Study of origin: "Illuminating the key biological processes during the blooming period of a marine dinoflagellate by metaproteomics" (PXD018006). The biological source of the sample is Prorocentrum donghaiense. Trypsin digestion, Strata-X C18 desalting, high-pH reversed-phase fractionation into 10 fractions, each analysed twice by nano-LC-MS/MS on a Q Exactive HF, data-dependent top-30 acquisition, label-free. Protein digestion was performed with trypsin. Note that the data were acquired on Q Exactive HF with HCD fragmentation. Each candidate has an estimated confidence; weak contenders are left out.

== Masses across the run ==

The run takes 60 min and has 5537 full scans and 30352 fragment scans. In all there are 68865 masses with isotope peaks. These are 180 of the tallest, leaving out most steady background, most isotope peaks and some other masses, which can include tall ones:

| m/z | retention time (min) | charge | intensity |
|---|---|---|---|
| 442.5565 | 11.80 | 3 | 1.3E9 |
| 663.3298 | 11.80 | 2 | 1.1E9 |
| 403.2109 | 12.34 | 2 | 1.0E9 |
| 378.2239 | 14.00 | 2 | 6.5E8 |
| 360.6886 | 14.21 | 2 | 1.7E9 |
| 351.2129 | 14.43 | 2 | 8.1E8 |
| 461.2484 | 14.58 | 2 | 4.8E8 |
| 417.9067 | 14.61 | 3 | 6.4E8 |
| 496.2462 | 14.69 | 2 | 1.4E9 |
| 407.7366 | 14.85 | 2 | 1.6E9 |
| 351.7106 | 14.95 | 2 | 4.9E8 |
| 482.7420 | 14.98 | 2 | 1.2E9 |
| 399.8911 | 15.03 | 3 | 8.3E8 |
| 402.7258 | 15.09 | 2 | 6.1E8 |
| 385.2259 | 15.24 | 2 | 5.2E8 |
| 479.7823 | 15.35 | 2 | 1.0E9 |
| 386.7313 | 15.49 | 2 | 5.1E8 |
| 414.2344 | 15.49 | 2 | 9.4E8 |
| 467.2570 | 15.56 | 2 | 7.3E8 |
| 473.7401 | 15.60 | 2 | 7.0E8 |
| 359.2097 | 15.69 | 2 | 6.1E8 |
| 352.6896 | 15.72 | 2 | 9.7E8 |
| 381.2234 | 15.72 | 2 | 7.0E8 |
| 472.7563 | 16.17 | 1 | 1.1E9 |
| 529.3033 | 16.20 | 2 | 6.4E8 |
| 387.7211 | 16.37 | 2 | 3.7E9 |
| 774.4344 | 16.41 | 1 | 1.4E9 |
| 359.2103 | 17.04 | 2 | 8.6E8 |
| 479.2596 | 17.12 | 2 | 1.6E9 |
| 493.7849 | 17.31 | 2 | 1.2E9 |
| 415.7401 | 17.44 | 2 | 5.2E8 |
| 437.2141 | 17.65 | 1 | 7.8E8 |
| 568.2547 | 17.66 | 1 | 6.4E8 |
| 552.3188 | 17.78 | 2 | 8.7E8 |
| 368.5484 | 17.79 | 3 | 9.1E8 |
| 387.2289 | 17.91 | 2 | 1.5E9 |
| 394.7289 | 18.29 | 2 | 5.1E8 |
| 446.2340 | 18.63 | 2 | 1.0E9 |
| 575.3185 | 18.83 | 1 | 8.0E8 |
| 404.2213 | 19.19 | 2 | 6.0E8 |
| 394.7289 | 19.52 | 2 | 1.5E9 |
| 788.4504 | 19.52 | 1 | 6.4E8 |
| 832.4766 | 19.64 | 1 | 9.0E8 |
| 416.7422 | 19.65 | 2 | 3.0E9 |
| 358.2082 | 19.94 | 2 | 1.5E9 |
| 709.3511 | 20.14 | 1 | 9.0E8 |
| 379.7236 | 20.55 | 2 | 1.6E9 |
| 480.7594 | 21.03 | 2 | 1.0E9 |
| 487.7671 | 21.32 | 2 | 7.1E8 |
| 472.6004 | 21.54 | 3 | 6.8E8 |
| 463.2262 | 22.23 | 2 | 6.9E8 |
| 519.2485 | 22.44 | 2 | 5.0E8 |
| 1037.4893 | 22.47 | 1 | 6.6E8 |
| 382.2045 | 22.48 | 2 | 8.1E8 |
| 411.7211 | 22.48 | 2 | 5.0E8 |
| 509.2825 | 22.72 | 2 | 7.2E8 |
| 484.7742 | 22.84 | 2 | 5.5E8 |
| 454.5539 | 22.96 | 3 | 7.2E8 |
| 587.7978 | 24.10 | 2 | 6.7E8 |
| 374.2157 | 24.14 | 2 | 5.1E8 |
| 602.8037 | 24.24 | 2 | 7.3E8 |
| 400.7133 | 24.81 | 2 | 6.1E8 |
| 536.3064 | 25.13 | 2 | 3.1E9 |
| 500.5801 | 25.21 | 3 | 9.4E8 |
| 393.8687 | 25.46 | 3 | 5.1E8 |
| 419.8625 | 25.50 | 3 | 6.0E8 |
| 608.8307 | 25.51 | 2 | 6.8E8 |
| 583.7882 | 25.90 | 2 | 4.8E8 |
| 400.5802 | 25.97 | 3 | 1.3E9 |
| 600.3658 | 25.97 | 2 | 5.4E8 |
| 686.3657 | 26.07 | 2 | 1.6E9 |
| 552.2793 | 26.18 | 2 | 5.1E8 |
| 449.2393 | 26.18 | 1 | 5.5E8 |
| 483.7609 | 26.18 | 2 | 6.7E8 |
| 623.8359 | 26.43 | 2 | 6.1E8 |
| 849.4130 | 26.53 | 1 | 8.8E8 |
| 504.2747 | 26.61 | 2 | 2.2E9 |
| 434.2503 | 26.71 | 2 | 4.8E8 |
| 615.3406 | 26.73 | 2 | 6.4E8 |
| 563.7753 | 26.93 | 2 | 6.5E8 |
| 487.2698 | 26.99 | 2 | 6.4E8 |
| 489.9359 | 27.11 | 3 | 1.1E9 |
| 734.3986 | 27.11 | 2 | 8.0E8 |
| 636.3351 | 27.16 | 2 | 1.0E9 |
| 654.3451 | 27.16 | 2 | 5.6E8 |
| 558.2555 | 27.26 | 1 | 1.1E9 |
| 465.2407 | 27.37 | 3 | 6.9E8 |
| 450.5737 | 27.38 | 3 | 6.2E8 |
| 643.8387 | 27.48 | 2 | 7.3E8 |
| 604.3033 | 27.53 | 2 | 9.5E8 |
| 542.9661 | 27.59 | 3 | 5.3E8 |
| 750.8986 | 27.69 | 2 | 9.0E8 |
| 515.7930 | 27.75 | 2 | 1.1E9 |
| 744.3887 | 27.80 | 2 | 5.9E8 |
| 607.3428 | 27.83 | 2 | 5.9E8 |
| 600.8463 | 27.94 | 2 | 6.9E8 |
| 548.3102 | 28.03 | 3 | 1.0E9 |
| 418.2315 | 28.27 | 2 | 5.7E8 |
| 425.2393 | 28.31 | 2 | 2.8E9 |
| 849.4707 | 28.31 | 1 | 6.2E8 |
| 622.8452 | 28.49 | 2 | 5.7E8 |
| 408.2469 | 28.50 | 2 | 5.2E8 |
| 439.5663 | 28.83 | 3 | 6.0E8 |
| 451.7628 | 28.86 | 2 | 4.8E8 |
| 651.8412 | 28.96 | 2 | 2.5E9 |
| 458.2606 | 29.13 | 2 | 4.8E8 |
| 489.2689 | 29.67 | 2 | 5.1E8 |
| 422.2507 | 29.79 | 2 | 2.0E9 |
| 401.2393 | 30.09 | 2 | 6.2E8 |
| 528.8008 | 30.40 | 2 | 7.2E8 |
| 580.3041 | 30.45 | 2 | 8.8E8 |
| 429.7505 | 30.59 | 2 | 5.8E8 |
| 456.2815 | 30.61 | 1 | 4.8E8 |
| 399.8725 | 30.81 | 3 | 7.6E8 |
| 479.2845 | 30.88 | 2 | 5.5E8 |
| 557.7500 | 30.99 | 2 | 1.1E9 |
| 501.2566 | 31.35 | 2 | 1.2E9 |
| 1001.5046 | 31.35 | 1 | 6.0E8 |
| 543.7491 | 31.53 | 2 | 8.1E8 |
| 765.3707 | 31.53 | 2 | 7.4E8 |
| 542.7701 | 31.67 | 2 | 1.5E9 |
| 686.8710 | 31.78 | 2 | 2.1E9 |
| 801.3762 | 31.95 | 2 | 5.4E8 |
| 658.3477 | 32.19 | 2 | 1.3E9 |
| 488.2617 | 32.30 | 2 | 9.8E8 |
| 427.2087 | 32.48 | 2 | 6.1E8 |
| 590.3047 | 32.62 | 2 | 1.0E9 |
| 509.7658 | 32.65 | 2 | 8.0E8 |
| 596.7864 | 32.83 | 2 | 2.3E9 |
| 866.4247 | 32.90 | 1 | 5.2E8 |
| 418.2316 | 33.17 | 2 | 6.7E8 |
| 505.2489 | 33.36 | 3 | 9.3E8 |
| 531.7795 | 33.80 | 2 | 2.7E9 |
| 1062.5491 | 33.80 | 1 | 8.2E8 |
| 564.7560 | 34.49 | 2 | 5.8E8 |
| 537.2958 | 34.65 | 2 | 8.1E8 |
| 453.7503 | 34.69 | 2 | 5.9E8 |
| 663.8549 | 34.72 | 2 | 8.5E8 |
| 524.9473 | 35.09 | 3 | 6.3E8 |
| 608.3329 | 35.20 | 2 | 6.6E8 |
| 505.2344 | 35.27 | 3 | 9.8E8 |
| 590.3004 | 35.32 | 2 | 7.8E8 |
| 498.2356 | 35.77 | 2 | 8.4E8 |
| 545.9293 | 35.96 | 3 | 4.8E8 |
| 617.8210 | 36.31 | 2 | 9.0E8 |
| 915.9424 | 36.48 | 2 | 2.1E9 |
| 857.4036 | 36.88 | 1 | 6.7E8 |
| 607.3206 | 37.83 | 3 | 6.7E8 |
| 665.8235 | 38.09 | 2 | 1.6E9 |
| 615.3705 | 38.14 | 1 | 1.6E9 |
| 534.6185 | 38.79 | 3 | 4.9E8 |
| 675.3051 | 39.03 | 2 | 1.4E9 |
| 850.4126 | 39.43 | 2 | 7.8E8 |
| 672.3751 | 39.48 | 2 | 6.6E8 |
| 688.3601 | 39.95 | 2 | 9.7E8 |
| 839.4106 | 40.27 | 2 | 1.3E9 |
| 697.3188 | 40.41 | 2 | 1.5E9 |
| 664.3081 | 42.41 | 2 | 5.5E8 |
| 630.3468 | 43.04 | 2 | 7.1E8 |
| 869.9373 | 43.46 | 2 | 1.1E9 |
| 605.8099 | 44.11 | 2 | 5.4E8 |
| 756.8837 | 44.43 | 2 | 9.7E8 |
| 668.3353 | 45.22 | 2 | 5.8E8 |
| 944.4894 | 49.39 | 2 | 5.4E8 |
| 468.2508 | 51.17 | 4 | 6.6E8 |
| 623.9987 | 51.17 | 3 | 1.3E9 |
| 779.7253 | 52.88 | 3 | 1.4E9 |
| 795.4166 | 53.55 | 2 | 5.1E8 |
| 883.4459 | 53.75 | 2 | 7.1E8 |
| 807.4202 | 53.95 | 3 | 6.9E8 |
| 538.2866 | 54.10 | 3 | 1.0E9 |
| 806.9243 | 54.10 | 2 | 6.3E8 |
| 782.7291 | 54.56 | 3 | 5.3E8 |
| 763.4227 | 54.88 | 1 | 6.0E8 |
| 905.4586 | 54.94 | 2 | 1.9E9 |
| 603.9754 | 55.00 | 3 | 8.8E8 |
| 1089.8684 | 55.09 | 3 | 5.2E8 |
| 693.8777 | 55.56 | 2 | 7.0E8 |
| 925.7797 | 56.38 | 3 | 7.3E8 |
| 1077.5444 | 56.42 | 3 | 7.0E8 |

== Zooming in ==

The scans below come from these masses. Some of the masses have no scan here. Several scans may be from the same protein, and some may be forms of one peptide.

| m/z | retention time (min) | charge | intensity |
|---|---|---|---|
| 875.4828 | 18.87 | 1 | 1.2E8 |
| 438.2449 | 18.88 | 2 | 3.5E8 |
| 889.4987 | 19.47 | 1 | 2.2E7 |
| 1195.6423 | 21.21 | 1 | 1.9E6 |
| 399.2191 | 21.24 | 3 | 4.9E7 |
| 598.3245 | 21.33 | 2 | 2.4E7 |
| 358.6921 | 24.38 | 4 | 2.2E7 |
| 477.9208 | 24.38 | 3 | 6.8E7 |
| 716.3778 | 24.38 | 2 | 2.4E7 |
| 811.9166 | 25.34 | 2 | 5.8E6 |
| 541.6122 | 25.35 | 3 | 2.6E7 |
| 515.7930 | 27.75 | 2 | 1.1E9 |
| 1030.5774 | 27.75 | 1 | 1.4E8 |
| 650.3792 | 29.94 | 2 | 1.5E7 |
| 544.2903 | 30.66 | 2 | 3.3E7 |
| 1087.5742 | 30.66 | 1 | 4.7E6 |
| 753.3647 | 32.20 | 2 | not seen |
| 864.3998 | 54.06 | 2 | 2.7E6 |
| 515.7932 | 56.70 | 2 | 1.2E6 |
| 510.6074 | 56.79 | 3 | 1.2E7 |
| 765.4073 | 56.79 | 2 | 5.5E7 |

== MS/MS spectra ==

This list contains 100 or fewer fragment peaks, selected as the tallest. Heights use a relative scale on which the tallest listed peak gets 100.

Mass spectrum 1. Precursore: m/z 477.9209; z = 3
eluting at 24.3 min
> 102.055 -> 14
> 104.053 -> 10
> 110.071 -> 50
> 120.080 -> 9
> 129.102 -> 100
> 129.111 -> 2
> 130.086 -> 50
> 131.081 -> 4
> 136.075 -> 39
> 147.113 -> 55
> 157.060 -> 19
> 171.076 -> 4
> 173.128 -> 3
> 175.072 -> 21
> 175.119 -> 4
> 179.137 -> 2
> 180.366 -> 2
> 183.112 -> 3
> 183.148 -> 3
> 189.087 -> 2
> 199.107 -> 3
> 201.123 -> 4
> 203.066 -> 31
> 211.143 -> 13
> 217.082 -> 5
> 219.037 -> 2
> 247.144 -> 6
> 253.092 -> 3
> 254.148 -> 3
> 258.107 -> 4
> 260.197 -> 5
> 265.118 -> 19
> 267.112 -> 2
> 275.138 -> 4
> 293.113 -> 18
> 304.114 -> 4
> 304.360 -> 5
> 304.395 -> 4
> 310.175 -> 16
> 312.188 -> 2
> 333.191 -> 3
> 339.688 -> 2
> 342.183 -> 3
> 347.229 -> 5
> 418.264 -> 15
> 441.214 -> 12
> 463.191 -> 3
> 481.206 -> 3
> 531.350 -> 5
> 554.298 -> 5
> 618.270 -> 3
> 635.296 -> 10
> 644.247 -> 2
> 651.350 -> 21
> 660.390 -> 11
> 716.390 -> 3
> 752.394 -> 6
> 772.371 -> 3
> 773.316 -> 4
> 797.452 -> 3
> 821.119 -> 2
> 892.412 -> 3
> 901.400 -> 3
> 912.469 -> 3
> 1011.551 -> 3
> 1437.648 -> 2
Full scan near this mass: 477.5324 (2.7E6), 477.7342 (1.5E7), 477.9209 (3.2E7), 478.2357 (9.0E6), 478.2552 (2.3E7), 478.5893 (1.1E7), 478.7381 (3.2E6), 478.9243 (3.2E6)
Possible identities:
1) KYEVDHEIASLK: 0.99
Identified fragments: 147.113 = y1 | 260.197 = y2 | 347.229 = y3 | 418.264 = y4 | 531.350 = y5 | 660.390 = y6 | 797.452 = y7 | 912.469 = y8 | 1011.551 = y9 | 635.296 = b5 | 772.371 = b6 | 901.400 = b7 | 129.102 = y1-H2O | 130.086 = y1-NH3 | 201.123 = y4-NH3++ | 275.138 = b2-NH3 | 618.270 = b5-NH3 | 481.206 = int EVDH | 102.055 = imm. E | 110.071 = imm. H | 136.075 = imm. Y

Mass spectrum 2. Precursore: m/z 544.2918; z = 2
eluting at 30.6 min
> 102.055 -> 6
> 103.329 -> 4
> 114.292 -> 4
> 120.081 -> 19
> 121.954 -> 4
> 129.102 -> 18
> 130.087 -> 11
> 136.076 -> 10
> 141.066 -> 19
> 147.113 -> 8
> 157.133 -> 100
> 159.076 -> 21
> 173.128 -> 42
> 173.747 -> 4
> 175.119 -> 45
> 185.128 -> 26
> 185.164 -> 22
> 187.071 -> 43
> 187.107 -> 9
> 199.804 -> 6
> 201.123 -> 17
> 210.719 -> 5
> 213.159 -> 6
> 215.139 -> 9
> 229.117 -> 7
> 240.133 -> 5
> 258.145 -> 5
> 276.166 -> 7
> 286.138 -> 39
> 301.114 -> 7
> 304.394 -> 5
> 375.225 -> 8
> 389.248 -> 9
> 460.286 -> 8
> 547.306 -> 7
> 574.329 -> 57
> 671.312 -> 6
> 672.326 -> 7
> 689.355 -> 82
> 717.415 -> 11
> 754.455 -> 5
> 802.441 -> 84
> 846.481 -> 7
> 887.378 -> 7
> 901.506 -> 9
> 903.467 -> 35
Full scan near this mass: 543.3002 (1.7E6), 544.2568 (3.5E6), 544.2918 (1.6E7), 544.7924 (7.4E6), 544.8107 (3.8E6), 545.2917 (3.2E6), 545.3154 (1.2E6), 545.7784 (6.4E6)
Possible identities:
1) ADVLDNALTR: 0.99
Identified fragments: 175.119 = y1 | 276.166 = y2 | 389.248 = y3 | 460.286 = y4 | 574.329 = y5 | 689.355 = y6 | 802.441 = y7 | 901.506 = y8 | 187.071 = b2 | 286.138 = b3 | 672.326 = y6-NH3 | 159.076 = a2 | 258.145 = a3 | 157.133 = int AL-CO | 185.128 = int AL | 185.164 = int VL-CO | 201.123 = int LD-CO | 213.159 = int VL | 215.139 = int LT | 229.117 = int LD | 301.114 = int DNA

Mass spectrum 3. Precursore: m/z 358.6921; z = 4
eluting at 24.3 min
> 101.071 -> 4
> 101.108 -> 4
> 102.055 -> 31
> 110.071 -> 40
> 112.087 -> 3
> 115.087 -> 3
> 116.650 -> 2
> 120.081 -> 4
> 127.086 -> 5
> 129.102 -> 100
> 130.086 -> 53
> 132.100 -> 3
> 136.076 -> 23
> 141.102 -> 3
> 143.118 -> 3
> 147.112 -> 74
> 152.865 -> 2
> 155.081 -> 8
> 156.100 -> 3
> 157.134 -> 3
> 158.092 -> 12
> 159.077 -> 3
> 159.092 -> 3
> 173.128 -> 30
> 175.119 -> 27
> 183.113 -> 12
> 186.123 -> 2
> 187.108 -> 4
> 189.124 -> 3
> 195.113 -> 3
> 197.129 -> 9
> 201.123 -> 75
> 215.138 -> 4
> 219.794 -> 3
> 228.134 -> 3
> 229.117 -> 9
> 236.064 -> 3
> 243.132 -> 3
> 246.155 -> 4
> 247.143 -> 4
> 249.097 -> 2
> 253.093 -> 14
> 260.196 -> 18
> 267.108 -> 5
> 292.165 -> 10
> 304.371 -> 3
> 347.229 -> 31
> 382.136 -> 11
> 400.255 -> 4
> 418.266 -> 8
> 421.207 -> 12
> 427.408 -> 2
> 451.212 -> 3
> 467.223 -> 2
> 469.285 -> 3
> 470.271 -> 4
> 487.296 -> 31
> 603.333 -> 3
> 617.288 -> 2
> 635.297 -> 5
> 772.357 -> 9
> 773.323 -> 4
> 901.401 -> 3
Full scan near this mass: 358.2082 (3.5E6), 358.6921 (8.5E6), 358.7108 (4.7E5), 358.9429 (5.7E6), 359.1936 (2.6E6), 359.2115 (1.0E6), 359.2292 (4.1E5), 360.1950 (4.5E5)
Same neutral mass as scan 1, in a different charge state and at about the same time. The peaks in common include scan 1's b5, b6, b7, y1, y2, y3 and y4.
Possible identities:
1) KYEVDHEIASLK: 0.99
Identified fragments: 147.112 = y1 | 260.196 = y2 | 347.229 = y3 | 418.266 = y4 | 292.165 = b2 | 421.207 = b3 | 635.297 = b5 | 772.357 = b6 | 901.401 = b7 | 129.102 = y1-H2O | 130.086 = y1-NH3 | 400.255 = y4-H2O | 201.123 = y4-NH3++ | 617.288 = b5-H2O | 101.108 = a1 | 159.077 = int AS | 215.138 = int EI-CO | 229.117 = int EV | 243.132 = int EI | 249.097 = int HE-H2O | 253.093 = int DH | 267.108 = int HE | 382.136 = int DHE | 102.055 = imm. E | 110.071 = imm. H | 136.076 = imm. Y

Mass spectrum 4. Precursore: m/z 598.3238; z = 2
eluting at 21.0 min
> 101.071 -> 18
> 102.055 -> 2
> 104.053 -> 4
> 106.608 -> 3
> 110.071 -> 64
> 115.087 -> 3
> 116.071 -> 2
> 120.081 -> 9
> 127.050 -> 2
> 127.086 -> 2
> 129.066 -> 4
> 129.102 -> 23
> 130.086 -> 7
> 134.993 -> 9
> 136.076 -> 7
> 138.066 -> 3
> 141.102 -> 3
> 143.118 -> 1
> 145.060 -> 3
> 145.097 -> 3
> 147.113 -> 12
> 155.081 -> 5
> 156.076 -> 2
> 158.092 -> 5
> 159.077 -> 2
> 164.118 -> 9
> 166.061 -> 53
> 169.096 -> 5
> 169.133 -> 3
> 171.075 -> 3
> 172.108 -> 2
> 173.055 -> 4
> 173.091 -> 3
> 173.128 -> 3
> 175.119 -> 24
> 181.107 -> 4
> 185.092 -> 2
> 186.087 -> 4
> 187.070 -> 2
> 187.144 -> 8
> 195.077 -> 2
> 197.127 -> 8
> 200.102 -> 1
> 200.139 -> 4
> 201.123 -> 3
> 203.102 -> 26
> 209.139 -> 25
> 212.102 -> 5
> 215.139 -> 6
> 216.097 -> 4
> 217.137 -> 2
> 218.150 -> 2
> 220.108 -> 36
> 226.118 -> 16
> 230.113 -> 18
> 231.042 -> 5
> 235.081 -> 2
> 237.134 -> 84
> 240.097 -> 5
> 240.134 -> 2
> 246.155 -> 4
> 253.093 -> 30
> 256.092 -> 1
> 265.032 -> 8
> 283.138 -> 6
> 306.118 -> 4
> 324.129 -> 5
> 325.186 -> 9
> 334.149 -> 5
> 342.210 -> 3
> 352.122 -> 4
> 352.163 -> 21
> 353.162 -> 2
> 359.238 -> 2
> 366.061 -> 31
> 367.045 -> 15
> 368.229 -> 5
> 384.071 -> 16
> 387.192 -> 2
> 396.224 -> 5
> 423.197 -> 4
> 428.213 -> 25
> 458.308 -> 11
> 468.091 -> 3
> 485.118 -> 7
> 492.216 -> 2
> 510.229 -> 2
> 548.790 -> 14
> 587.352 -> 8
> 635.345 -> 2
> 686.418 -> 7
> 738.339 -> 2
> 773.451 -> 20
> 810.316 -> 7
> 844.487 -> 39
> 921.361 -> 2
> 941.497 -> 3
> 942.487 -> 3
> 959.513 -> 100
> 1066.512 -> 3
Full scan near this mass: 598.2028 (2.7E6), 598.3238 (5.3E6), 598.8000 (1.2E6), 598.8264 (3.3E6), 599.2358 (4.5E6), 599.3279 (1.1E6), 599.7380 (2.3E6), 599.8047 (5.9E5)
Possible identities:
1) VHDASVEVLAR: 0.99
Identified fragments: 175.119 = y1 | 246.155 = y2 | 359.238 = y3 | 458.308 = y4 | 587.352 = y5 | 686.418 = y6 | 773.451 = y7 | 844.487 = y8 | 959.513 = y9 | 548.790 = y10++ | 237.134 = b2 | 352.163 = b3 | 423.197 = b4 | 510.229 = b5 | 738.339 = b7 | 158.092 = y1-NH3 | 342.210 = y3-NH3 | 941.497 = y9-H2O | 942.487 = y9-NH3 | 334.149 = b3-H2O | 492.216 = b5-H2O | 209.139 = a2 | 159.077 = int AS | 187.070 = int DA | 253.093 = int HD | 324.129 = int HDA | 102.055 = imm. E | 110.071 = imm. H

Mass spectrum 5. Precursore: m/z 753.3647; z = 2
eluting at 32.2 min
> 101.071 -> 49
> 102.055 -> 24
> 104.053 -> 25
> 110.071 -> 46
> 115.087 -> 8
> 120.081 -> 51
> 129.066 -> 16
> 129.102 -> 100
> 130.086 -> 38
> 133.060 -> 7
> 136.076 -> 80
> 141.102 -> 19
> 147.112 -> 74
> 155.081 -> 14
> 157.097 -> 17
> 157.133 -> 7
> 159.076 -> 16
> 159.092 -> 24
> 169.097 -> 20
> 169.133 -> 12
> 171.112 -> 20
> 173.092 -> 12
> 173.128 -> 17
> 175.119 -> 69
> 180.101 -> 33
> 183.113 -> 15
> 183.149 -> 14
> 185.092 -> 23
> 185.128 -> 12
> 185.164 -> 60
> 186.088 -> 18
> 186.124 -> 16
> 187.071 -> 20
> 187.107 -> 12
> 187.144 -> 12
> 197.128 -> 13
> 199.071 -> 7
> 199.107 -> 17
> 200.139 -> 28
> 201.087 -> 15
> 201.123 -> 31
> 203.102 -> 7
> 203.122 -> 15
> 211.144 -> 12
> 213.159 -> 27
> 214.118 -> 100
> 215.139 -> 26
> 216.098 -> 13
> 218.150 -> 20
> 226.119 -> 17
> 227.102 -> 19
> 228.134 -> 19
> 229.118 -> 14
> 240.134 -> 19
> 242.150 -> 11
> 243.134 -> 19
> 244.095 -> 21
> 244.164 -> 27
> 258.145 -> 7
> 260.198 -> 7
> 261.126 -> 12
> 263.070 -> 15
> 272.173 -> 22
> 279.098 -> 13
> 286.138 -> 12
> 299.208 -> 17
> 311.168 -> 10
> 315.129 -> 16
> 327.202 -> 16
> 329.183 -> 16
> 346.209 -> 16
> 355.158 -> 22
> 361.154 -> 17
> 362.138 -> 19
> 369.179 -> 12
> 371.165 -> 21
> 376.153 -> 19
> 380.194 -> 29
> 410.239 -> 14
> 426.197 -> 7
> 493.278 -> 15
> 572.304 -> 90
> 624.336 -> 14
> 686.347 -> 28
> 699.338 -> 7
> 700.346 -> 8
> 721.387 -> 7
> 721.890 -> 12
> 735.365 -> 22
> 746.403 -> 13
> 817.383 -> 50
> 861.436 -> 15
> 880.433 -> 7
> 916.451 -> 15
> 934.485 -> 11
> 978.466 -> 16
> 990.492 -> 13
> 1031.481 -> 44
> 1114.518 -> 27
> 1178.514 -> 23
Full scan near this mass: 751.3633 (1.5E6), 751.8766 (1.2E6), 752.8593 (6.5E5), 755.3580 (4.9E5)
Possible identities:
1) GGVIM(ox)DVMNPEQAK via the M+1 peak: 0.99
Identified fragments: 147.112 = y1 | 218.150 = y2 | 346.209 = y3 | 572.304 = y5 | 686.347 = y6 | 817.383 = y7 | 916.451 = y8 | 1031.481 = y9 | 1178.514 = y10 | 214.118 = b3 | 327.202 = b4 | 129.102 = y1-H2O | 130.086 = y1-NH3 | 200.139 = y2-H2O | 201.123 = y2-NH3 | 329.183 = y3-NH3 | 1114.518 = y10-CH4SO | 410.239 = b5-CH4SO | 624.336 = b7-CH4SO | 186.124 = a3 | 299.208 = a4 | 355.158 = int PEQ | 362.138 = int M(ox)DV | 376.153 = int IM(ox)D | 426.197 = int PEQA | 101.071 = imm. Q | 102.055 = imm. E | 104.053 = imm. M

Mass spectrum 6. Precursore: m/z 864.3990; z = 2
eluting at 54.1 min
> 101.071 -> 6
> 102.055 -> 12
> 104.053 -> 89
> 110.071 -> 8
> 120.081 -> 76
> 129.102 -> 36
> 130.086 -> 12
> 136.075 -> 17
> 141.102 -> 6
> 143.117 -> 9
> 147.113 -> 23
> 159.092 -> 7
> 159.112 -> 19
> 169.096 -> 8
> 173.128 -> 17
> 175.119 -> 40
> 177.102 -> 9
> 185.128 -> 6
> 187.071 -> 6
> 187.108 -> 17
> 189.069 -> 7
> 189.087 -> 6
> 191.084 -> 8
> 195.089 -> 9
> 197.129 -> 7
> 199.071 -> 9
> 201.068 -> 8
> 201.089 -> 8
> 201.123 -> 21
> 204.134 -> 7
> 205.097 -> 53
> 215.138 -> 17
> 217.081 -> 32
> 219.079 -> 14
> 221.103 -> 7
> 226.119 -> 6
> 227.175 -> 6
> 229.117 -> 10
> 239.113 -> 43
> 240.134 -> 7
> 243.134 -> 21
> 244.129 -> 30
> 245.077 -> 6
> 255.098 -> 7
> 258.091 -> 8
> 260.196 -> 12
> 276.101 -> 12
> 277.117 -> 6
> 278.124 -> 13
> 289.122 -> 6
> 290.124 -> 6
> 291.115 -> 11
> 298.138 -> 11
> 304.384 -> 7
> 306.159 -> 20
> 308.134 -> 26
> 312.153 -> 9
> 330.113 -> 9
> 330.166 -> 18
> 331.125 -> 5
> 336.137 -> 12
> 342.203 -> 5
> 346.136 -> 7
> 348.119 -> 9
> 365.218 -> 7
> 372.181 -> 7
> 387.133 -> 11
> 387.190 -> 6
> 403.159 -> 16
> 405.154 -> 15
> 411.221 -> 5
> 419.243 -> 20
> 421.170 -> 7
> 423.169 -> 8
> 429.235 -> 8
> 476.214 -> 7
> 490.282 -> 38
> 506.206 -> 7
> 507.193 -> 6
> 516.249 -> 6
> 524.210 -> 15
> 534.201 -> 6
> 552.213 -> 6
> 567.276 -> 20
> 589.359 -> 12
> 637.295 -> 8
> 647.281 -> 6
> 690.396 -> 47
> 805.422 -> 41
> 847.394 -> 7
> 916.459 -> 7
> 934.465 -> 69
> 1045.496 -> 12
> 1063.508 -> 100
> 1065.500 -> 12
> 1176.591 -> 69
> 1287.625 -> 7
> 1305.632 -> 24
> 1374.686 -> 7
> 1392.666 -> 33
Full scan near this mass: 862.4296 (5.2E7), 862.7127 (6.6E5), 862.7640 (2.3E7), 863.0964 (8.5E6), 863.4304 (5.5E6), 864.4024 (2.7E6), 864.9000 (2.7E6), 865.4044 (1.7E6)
Possible identities:
1) FGMSELEEDTVALMR: 0.99
Identified fragments: 175.119 = y1 | 306.159 = y2 | 419.243 = y3 | 490.282 = y4 | 690.396 = y6 | 805.422 = y7 | 934.465 = y8 | 1063.508 = y9 | 1176.591 = y10 | 1305.632 = y11 | 1392.666 = y12 | 205.097 = b2 | 336.137 = b3 | 423.169 = b4 | 552.213 = b5 | 916.459 = y8-H2O | 1045.496 = y9-H2O | 1287.625 = y11-H2O | 405.154 = b4-H2O | 534.201 = b5-H2O | 647.281 = b6-H2O | 177.102 = a2 | 173.128 = int TV-CO | 185.128 = int AL | 189.069 = int GM | 189.087 = int SE-CO | 191.084 = int MS-CO | 199.071 = int SE-H2O | 201.068 = int MS-H2O | 201.123 = int TV | 215.138 = int EL-CO | 217.081 = int SE | 219.079 = int MS | 243.134 = int EL | 245.077 = int ED | 258.091 = int GMS-H2O | 276.101 = int GMS | 312.153 = int SEL-H2O | 330.113 = int MSE-H2O | 330.166 = int SEL | 348.119 = int MSE | 102.055 = imm. E | 104.053 = imm. M | 120.081 = imm. F

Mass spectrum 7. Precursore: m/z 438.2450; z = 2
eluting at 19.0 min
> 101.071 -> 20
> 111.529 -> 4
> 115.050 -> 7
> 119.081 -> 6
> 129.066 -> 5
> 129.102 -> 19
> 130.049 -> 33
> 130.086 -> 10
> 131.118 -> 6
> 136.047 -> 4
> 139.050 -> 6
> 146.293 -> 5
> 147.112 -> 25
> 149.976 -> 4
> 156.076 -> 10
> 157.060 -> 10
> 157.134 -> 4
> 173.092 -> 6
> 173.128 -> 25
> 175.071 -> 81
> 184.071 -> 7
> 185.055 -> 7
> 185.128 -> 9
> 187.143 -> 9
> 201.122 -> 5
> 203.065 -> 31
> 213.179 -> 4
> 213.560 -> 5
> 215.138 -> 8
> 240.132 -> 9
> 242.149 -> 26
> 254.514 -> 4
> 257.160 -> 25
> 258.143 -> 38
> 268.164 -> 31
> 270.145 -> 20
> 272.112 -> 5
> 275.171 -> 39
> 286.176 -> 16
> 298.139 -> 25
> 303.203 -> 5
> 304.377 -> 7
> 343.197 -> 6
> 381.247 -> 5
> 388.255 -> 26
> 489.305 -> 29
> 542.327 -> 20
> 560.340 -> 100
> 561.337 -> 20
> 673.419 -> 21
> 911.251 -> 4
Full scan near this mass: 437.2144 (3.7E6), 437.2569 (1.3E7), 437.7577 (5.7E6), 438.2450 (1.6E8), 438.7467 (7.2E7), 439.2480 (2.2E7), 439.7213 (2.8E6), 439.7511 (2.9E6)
Possible identities:
1) DSIATLQK: 0.98
Identified fragments: 147.112 = y1 | 275.171 = y2 | 388.255 = y3 | 489.305 = y4 | 560.340 = y5 | 673.419 = y6 | 203.065 = b2 | 129.102 = y1-H2O | 130.086 = y1-NH3 | 257.160 = y2-H2O | 258.143 = y2-NH3 | 542.327 = y5-H2O | 185.055 = b2-H2O | 298.139 = b3-H2O | 175.071 = a2 | 157.134 = int IA-CO | 173.092 = int AT | 173.128 = int SI-CO | 185.128 = int IA | 187.143 = int TL-CO | 201.122 = int SI | 215.138 = int TL | 242.149 = int LQ | 268.164 = int IAT-H2O | 286.176 = int IAT | 343.197 = int TLQ | 101.071 = imm. Q

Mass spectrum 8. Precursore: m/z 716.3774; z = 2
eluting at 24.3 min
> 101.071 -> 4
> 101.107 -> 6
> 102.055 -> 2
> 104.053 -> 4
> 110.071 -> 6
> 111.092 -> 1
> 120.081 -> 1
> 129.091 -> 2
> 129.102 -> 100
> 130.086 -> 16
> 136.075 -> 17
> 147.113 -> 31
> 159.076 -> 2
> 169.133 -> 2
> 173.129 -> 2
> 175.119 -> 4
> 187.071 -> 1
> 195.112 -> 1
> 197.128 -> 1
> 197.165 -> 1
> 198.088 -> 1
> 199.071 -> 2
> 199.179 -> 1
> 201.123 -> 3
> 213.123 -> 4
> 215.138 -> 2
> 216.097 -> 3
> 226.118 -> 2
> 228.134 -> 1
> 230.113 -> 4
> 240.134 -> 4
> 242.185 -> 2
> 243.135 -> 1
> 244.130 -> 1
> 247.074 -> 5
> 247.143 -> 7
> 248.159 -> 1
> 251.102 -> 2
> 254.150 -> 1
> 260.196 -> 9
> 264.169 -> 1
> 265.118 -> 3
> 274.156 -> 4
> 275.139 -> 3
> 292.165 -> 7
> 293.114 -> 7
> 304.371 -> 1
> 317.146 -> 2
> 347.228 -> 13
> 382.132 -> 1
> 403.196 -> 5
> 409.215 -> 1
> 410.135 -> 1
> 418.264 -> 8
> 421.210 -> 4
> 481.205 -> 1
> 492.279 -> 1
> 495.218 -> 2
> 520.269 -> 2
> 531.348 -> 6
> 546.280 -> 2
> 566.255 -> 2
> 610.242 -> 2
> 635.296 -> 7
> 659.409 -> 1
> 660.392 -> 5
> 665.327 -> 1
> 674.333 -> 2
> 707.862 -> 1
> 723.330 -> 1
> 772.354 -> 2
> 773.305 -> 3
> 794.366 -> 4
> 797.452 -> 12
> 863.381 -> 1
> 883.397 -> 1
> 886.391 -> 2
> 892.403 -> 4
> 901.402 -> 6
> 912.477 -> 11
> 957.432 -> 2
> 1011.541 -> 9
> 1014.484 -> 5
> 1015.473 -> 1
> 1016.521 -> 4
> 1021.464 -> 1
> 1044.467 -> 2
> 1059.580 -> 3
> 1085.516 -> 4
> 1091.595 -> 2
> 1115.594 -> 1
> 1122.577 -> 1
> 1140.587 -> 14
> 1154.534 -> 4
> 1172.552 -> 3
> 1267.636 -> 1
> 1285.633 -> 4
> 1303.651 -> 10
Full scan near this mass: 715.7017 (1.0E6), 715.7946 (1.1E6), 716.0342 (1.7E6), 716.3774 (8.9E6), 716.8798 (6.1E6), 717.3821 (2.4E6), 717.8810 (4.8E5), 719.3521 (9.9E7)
The same neutral mass as scan 1, at another charge and at about the same time. Recurring here: that scan's y2, y3, y4, y5, y6, y7, y8 and y9.
Possible identities:
1) KYEVDHEIASLK: 0.99
Identified fragments: 147.113 = y1 | 260.196 = y2 | 347.228 = y3 | 418.264 = y4 | 531.348 = y5 | 660.392 = y6 | 797.452 = y7 | 912.477 = y8 | 1011.541 = y9 | 1140.587 = y10 | 1303.651 = y11 | 292.165 = b2 | 421.210 = b3 | 520.269 = b4 | 635.296 = b5 | 772.354 = b6 | 901.402 = b7 | 1014.484 = b8 | 1085.516 = b9 | 1172.552 = b10 | 1285.633 = b11 | 129.102 = y1-H2O | 130.086 = y1-NH3 | 242.185 = y2-H2O | 1122.577 = y10-H2O | 274.156 = b2-H2O | 275.139 = b2-NH3 | 403.196 = b3-H2O | 883.397 = b7-H2O | 1154.534 = b10-H2O | 1267.636 = b11-H2O | 101.107 = a1 | 264.169 = a2 | 492.279 = a4 | 707.862 = prec-NH3++ | 159.076 = int AS | 173.129 = int SL-CO | 201.123 = int SL | 215.138 = int EI-CO | 243.135 = int EI | 265.118 = int YE-CO | 293.114 = int YE | 382.132 = int DHE | 481.205 = int EVDH | 495.218 = int DHEI | 102.055 = imm. E | 110.071 = imm. H | 136.075 = imm. Y

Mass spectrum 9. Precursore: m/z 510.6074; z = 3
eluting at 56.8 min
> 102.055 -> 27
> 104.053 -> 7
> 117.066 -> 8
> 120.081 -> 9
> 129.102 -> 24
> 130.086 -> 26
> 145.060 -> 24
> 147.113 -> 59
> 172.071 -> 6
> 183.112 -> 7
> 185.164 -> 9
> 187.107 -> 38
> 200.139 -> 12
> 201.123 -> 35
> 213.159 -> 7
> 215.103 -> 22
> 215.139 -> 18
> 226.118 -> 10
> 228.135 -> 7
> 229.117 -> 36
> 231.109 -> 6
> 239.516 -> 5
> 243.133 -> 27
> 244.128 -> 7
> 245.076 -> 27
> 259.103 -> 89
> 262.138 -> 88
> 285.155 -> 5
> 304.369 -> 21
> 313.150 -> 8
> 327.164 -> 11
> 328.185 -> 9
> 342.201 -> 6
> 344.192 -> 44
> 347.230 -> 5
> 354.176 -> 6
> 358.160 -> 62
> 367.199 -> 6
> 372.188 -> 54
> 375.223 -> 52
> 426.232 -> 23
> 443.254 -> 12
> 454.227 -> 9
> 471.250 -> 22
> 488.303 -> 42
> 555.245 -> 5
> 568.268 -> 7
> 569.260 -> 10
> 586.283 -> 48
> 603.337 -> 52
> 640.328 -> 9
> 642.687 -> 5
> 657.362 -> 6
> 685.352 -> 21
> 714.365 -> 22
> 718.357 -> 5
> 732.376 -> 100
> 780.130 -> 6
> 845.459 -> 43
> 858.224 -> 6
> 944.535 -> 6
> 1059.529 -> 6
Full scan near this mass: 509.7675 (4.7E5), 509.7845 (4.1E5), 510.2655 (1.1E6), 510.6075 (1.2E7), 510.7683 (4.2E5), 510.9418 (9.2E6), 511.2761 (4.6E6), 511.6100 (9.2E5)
Possible identities:
1) SGNIVDVLEDLLDK: 0.99
Identified fragments: 147.113 = y1 | 262.138 = y2 | 375.223 = y3 | 488.303 = y4 | 603.337 = y5 | 732.376 = y6 | 845.459 = y7 | 944.535 = y8 | 145.060 = b2 | 259.103 = b3 | 372.188 = b4 | 471.250 = b5 | 586.283 = b6 | 685.352 = b7 | 129.102 = y1-H2O | 130.086 = y1-NH3 | 244.128 = y2-H2O | 714.365 = y6-H2O | 354.176 = b4-H2O | 454.227 = b5-NH3 | 568.268 = b6-H2O | 569.260 = b6-NH3 | 117.066 = a2 | 231.109 = a3 | 344.192 = a4 | 172.071 = int GN | 185.164 = int IV-CO | 187.107 = int VD-CO | 200.139 = int NI-CO | 201.123 = int DL-CO | 213.159 = int IV | 215.103 = int VD | 215.139 = int LE-CO | 228.135 = int NI | 229.117 = int DL | 243.133 = int LE | 245.076 = int ED | 285.155 = int GNI | 328.185 = int IVD | 342.201 = int VLE | 358.160 = int LED | 102.055 = imm. E

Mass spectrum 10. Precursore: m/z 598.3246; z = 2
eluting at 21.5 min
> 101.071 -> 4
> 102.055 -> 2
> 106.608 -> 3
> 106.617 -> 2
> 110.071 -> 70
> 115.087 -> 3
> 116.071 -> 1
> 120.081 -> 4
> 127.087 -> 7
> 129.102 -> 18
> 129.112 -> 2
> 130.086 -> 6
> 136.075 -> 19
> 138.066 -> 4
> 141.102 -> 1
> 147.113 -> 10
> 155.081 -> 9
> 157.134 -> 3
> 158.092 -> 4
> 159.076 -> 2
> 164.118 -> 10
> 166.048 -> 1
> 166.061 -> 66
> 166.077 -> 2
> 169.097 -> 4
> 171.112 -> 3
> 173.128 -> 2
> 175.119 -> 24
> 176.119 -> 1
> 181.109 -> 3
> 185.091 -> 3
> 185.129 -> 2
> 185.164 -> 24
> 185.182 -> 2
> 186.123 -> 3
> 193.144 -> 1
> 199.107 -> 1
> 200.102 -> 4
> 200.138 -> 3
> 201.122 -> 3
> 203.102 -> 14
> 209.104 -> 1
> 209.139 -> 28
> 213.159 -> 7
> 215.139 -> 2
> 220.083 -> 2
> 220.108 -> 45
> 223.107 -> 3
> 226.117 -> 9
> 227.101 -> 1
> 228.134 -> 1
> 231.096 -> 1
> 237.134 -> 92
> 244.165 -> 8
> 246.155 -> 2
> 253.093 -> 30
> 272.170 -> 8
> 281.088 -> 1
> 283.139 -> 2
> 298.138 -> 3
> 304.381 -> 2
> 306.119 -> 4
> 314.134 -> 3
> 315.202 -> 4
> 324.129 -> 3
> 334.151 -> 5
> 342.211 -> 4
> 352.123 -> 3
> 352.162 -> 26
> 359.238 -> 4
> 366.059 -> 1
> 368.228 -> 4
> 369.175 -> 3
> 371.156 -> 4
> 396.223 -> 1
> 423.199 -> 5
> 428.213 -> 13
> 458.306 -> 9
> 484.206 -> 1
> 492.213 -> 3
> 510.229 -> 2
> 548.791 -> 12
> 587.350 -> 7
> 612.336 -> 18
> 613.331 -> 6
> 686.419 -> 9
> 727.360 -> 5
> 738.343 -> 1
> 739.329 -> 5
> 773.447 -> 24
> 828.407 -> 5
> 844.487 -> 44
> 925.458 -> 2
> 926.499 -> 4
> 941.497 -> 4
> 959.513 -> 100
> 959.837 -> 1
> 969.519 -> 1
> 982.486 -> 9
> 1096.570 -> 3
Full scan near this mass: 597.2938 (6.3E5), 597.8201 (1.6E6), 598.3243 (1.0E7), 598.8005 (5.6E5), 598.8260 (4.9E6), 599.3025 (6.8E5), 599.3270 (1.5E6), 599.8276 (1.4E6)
The same precursor as scan 4. Recurring here: scan 4's y3, y4, y5, y6, y7, y8, y9 and y10++.
Possible identities:
1) VHDASVEVLAR: 0.99
Identified fragments: 175.119 = y1 | 246.155 = y2 | 359.238 = y3 | 458.306 = y4 | 587.350 = y5 | 686.419 = y6 | 773.447 = y7 | 844.487 = y8 | 959.513 = y9 | 1096.570 = y10 | 548.791 = y10++ | 237.134 = b2 | 352.162 = b3 | 423.199 = b4 | 510.229 = b5 | 738.343 = b7 | 158.092 = y1-NH3 | 342.211 = y3-NH3 | 941.497 = y9-H2O | 334.151 = b3-H2O | 492.213 = b5-H2O | 209.139 = a2 | 157.134 = int LA-CO | 159.076 = int AS | 185.129 = int LA | 185.164 = int VL-CO | 213.159 = int VL | 253.093 = int HD | 324.129 = int HDA | 102.055 = imm. E | 110.071 = imm. H | 129.112 = imm. R

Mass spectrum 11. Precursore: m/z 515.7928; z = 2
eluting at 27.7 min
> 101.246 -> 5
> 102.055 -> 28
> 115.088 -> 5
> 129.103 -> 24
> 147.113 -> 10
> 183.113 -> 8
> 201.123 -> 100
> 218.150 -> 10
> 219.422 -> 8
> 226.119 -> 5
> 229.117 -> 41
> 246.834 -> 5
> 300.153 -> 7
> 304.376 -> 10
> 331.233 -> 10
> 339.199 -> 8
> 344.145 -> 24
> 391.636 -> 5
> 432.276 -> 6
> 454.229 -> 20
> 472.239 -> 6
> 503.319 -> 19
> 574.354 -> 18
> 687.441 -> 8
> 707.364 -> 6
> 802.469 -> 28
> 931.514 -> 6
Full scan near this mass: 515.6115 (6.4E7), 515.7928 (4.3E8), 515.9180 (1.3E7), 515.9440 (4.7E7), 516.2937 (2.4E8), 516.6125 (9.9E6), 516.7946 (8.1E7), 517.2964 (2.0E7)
Possible identities:
1) VEDLAATIAK: 0.99
Identified fragments: 147.113 = y1 | 218.150 = y2 | 331.233 = y3 | 432.276 = y4 | 503.319 = y5 | 574.354 = y6 | 687.441 = y7 | 802.469 = y8 | 931.514 = y9 | 229.117 = b2 | 344.145 = b3 | 129.103 = y1-H2O | 201.123 = a2 | 300.153 = int DLA | 102.055 = imm. E

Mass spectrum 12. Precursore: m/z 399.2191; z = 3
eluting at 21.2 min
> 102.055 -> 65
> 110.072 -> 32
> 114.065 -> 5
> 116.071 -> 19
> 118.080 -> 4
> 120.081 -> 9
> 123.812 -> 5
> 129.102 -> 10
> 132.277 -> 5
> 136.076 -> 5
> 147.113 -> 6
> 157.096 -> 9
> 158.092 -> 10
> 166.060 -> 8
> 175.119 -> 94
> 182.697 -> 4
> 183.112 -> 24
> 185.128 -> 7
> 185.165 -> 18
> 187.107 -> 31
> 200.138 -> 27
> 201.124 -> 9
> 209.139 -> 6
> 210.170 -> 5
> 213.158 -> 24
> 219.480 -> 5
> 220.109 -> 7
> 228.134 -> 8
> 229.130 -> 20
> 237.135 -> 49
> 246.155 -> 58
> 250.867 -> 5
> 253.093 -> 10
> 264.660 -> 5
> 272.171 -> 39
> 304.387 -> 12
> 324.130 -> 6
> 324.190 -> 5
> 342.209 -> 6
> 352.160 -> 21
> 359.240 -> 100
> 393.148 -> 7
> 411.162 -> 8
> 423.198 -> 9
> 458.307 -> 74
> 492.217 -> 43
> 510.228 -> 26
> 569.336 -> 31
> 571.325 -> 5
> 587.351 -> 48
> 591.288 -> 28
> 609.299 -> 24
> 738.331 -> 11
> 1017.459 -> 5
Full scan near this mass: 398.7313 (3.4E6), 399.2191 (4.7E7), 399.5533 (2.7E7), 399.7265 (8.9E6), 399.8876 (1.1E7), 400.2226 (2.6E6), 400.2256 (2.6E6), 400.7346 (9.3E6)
The same neutral mass as scan 10, at another charge and at about the same time. Recurring here: scan 10's b4, b5, b7, y1, y2, y3, y4 and y5.
Possible identities:
1) VHDASVEVLAR: 0.99
Identified fragments: 175.119 = y1 | 246.155 = y2 | 359.240 = y3 | 458.307 = y4 | 587.351 = y5 | 237.135 = b2 | 352.160 = b3 | 423.198 = b4 | 510.228 = b5 | 609.299 = b6 | 738.331 = b7 | 158.092 = y1-NH3 | 229.130 = y2-NH3 | 342.209 = y3-NH3 | 569.336 = y5-H2O | 492.217 = b5-H2O | 591.288 = b6-H2O | 209.139 = a2 | 185.128 = int LA | 185.165 = int VL-CO | 187.107 = int SV | 213.158 = int VL | 253.093 = int HD | 324.130 = int HDA | 411.162 = int HDAS | 102.055 = imm. E | 110.072 = imm. H

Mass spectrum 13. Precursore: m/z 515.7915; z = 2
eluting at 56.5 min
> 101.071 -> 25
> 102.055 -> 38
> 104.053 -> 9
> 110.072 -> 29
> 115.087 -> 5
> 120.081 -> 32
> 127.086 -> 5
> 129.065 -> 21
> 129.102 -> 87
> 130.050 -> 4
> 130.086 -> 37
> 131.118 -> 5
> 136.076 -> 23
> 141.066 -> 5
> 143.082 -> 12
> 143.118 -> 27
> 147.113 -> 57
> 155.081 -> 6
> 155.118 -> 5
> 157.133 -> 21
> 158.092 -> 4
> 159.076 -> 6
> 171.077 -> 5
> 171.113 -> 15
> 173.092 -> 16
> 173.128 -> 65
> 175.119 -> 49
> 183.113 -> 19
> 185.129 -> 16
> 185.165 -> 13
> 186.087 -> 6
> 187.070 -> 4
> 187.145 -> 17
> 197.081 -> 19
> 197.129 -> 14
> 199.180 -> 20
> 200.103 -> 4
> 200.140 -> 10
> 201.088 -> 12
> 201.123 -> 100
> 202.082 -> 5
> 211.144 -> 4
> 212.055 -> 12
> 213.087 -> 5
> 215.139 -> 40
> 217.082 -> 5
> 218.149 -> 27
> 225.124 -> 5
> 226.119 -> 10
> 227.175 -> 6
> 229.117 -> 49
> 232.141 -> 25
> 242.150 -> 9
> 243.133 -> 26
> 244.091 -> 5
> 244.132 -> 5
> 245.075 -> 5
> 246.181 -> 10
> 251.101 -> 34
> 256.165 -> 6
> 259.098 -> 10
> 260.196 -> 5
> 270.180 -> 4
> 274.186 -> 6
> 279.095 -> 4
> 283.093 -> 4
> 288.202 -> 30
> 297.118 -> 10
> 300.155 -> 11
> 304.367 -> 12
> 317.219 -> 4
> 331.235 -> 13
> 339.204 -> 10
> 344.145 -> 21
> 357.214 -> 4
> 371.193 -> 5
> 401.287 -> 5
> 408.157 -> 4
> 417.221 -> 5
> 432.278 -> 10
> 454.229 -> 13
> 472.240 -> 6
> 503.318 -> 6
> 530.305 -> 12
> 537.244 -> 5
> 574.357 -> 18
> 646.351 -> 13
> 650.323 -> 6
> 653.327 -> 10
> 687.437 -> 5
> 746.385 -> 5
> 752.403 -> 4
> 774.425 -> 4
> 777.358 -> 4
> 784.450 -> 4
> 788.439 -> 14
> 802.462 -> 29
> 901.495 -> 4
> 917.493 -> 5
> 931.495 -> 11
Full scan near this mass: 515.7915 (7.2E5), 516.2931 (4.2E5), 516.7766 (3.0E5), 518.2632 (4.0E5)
Same precursor as scan 11, but 29 min later. Recurring here: that scan's y2, y3, y4, y5, y6, y7, y8 and y9.
Possible identities:
1) VEDLAATIAK: 0.99
Identified fragments: 147.113 = y1 | 218.149 = y2 | 331.235 = y3 | 432.278 = y4 | 503.318 = y5 | 574.357 = y6 | 687.437 = y7 | 802.462 = y8 | 931.495 = y9 | 229.117 = b2 | 344.145 = b3 | 129.102 = y1-H2O | 130.086 = y1-NH3 | 200.140 = y2-H2O | 784.450 = y8-H2O | 201.123 = a2 | 256.165 = int LAA | 300.155 = int DLA | 357.214 = int LAAT | 371.193 = int DLAA | 102.055 = imm. E

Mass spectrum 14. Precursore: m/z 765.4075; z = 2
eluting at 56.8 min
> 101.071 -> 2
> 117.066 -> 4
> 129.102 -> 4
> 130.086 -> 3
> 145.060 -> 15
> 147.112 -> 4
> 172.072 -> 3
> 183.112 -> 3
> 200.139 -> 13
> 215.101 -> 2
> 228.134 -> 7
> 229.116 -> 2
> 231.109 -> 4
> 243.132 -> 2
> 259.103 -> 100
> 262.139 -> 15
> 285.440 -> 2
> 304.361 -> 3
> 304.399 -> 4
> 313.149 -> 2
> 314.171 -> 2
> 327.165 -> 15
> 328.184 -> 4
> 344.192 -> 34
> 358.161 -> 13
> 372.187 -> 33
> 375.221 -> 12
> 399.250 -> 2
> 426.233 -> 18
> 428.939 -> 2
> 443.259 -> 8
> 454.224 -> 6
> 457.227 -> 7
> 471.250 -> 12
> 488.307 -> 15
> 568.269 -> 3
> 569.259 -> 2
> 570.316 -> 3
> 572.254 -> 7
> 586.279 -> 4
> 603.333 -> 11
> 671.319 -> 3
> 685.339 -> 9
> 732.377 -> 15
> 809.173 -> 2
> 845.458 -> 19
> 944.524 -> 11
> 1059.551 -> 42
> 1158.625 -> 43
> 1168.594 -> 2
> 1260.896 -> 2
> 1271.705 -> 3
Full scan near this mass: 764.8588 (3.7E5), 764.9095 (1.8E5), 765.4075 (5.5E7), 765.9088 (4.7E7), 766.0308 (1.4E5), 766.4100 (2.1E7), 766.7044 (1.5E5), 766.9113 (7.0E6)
Same neutral mass as scan 9, in a different charge state and at about the same time. Recurring here: that scan's y1, y2, y3, y4, y5, y6, y7 and y8.
Possible identities:
1) SGNIVDVLEDLLDK: 0.99
Identified fragments: 147.112 = y1 | 262.139 = y2 | 375.221 = y3 | 488.307 = y4 | 603.333 = y5 | 732.377 = y6 | 845.458 = y7 | 944.524 = y8 | 1059.551 = y9 | 1158.625 = y10 | 1271.705 = y11 | 145.060 = b2 | 259.103 = b3 | 372.187 = b4 | 471.250 = b5 | 586.279 = b6 | 129.102 = y1-H2O | 130.086 = y1-NH3 | 454.224 = b5-NH3 | 568.269 = b6-H2O | 569.259 = b6-NH3 | 117.066 = a2 | 231.109 = a3 | 344.192 = a4 | 443.259 = a5 | 172.072 = int GN | 200.139 = int NI-CO | 215.101 = int VD | 228.134 = int NI | 229.116 = int DL | 243.132 = int LE | 314.171 = int VDV | 328.184 = int IVD | 358.161 = int LED | 457.227 = int DVLE

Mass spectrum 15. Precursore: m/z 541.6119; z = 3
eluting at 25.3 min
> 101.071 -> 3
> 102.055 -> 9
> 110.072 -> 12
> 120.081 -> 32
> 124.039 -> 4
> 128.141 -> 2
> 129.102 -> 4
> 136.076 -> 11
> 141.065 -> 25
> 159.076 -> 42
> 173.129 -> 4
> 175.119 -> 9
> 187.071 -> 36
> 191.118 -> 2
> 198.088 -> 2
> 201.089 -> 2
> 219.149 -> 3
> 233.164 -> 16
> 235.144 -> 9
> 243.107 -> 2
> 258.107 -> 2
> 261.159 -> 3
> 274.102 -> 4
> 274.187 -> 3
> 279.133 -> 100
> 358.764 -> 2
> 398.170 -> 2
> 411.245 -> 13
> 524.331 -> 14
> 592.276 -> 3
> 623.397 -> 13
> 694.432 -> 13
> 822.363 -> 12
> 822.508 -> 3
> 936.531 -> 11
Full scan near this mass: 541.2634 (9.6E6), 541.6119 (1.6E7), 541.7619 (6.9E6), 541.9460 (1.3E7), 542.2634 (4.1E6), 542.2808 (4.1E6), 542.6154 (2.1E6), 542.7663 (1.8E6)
Possible identities:
1) GEAGTGDVNQAVLHVR: 0.99
Identified fragments: 175.119 = y1 | 274.187 = y2 | 411.245 = y3 | 524.331 = y4 | 623.397 = y5 | 694.432 = y6 | 936.531 = y8 | 187.071 = b2 | 258.107 = b3 | 398.170 = b5-H2O | 159.076 = a2 | 243.107 = int NQ | 274.102 = int TGD | 101.071 = imm. Q | 102.055 = imm. E | 110.072 = imm. H

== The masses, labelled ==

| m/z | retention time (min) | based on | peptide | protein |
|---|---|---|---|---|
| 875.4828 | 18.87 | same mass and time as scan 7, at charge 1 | DSIATLQK | Uncharacterized protein (A0ABN9QUG4) |
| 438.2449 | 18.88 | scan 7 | DSIATLQK | Uncharacterized protein (A0ABN9QUG4) |
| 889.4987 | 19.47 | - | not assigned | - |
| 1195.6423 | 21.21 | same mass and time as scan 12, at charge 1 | VHDASVEVLAR | Fatty acid desaturase domain-containing protein (A0ABN9RDW9) |
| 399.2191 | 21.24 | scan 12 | VHDASVEVLAR | Fatty acid desaturase domain-containing protein (A0ABN9RDW9) |
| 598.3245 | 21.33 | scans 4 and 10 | VHDASVEVLAR | Fatty acid desaturase domain-containing protein (A0ABN9RDW9) |
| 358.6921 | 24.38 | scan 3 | KYEVDHEIASLK | Fatty acid desaturase domain-containing protein (A0ABN9RDW9) |
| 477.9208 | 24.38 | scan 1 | KYEVDHEIASLK | Fatty acid desaturase domain-containing protein (A0ABN9RDW9) |
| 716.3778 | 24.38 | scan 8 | KYEVDHEIASLK | Fatty acid desaturase domain-containing protein (A0ABN9RDW9) |
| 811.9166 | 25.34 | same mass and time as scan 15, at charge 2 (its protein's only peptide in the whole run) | GEAGTGDVNQAVLHVR | pyridoxal 5'-phosphate synthase (glutamine hydrolyzing) (A0ABN9UG76) (rests on one peptide) |
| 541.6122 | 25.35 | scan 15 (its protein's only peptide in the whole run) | GEAGTGDVNQAVLHVR | pyridoxal 5'-phosphate synthase (glutamine hydrolyzing) (A0ABN9UG76) (rests on one peptide) |
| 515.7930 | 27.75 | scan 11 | VEDLAATIAK | Uncharacterized protein (A0ABN9QUG4) |
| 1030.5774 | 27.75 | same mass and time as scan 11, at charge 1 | VEDLAATIAK | Uncharacterized protein (A0ABN9QUG4) |
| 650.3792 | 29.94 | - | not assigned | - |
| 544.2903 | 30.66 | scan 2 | ADVLDNALTR | WW domain-containing protein (A0ABN9TA95) |
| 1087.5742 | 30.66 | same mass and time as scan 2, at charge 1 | ADVLDNALTR | WW domain-containing protein (A0ABN9TA95) |
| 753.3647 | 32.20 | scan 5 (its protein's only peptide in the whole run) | GGVIM(ox)DVMNPEQAK via the M+1 peak | pyridoxal 5'-phosphate synthase (glutamine hydrolyzing) (A0ABN9UG76) (rests on one peptide) |
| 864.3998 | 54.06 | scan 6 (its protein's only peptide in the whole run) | FGMSELEEDTVALMR | DNA topoisomerase (ATP-hydrolyzing) (A0ABN9X5K8) (rests on one peptide) |
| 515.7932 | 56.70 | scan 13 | VEDLAATIAK | Uncharacterized protein (A0ABN9QUG4) |
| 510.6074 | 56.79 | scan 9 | SGNIVDVLEDLLDK | Uncharacterized protein (A0ABN9QUG4) |
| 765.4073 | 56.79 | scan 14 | SGNIVDVLEDLLDK | Uncharacterized protein (A0ABN9QUG4) |

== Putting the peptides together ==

- Scans 1, 3, 4, 8, 10 and 12: 2 peptides of Fatty acid desaturase domain-containing protein (PCOR1329_LOCUS19203, A0ABN9RDW9, Prorocentrum cordatum). These scans cover residues 35-46 and 418-428 of its 457 residues.
- Scans 5 and 15: 2 peptides of pyridoxal 5'-phosphate synthase (glutamine hydrolyzing) (PCOR1329_LOCUS48270, A0ABN9UG76, Prorocentrum cordatum). These scans cover residues 25-38 and 156-171 of its 322 residues.
- Scans 7, 9, 11, 13 and 14: 3 peptides of Uncharacterized protein (PCOR1329_LOCUS14606, A0ABN9QUG4, Prorocentrum cordatum). These scans cover residues 94-103, 214-227 and 471-478 of its 676 residues.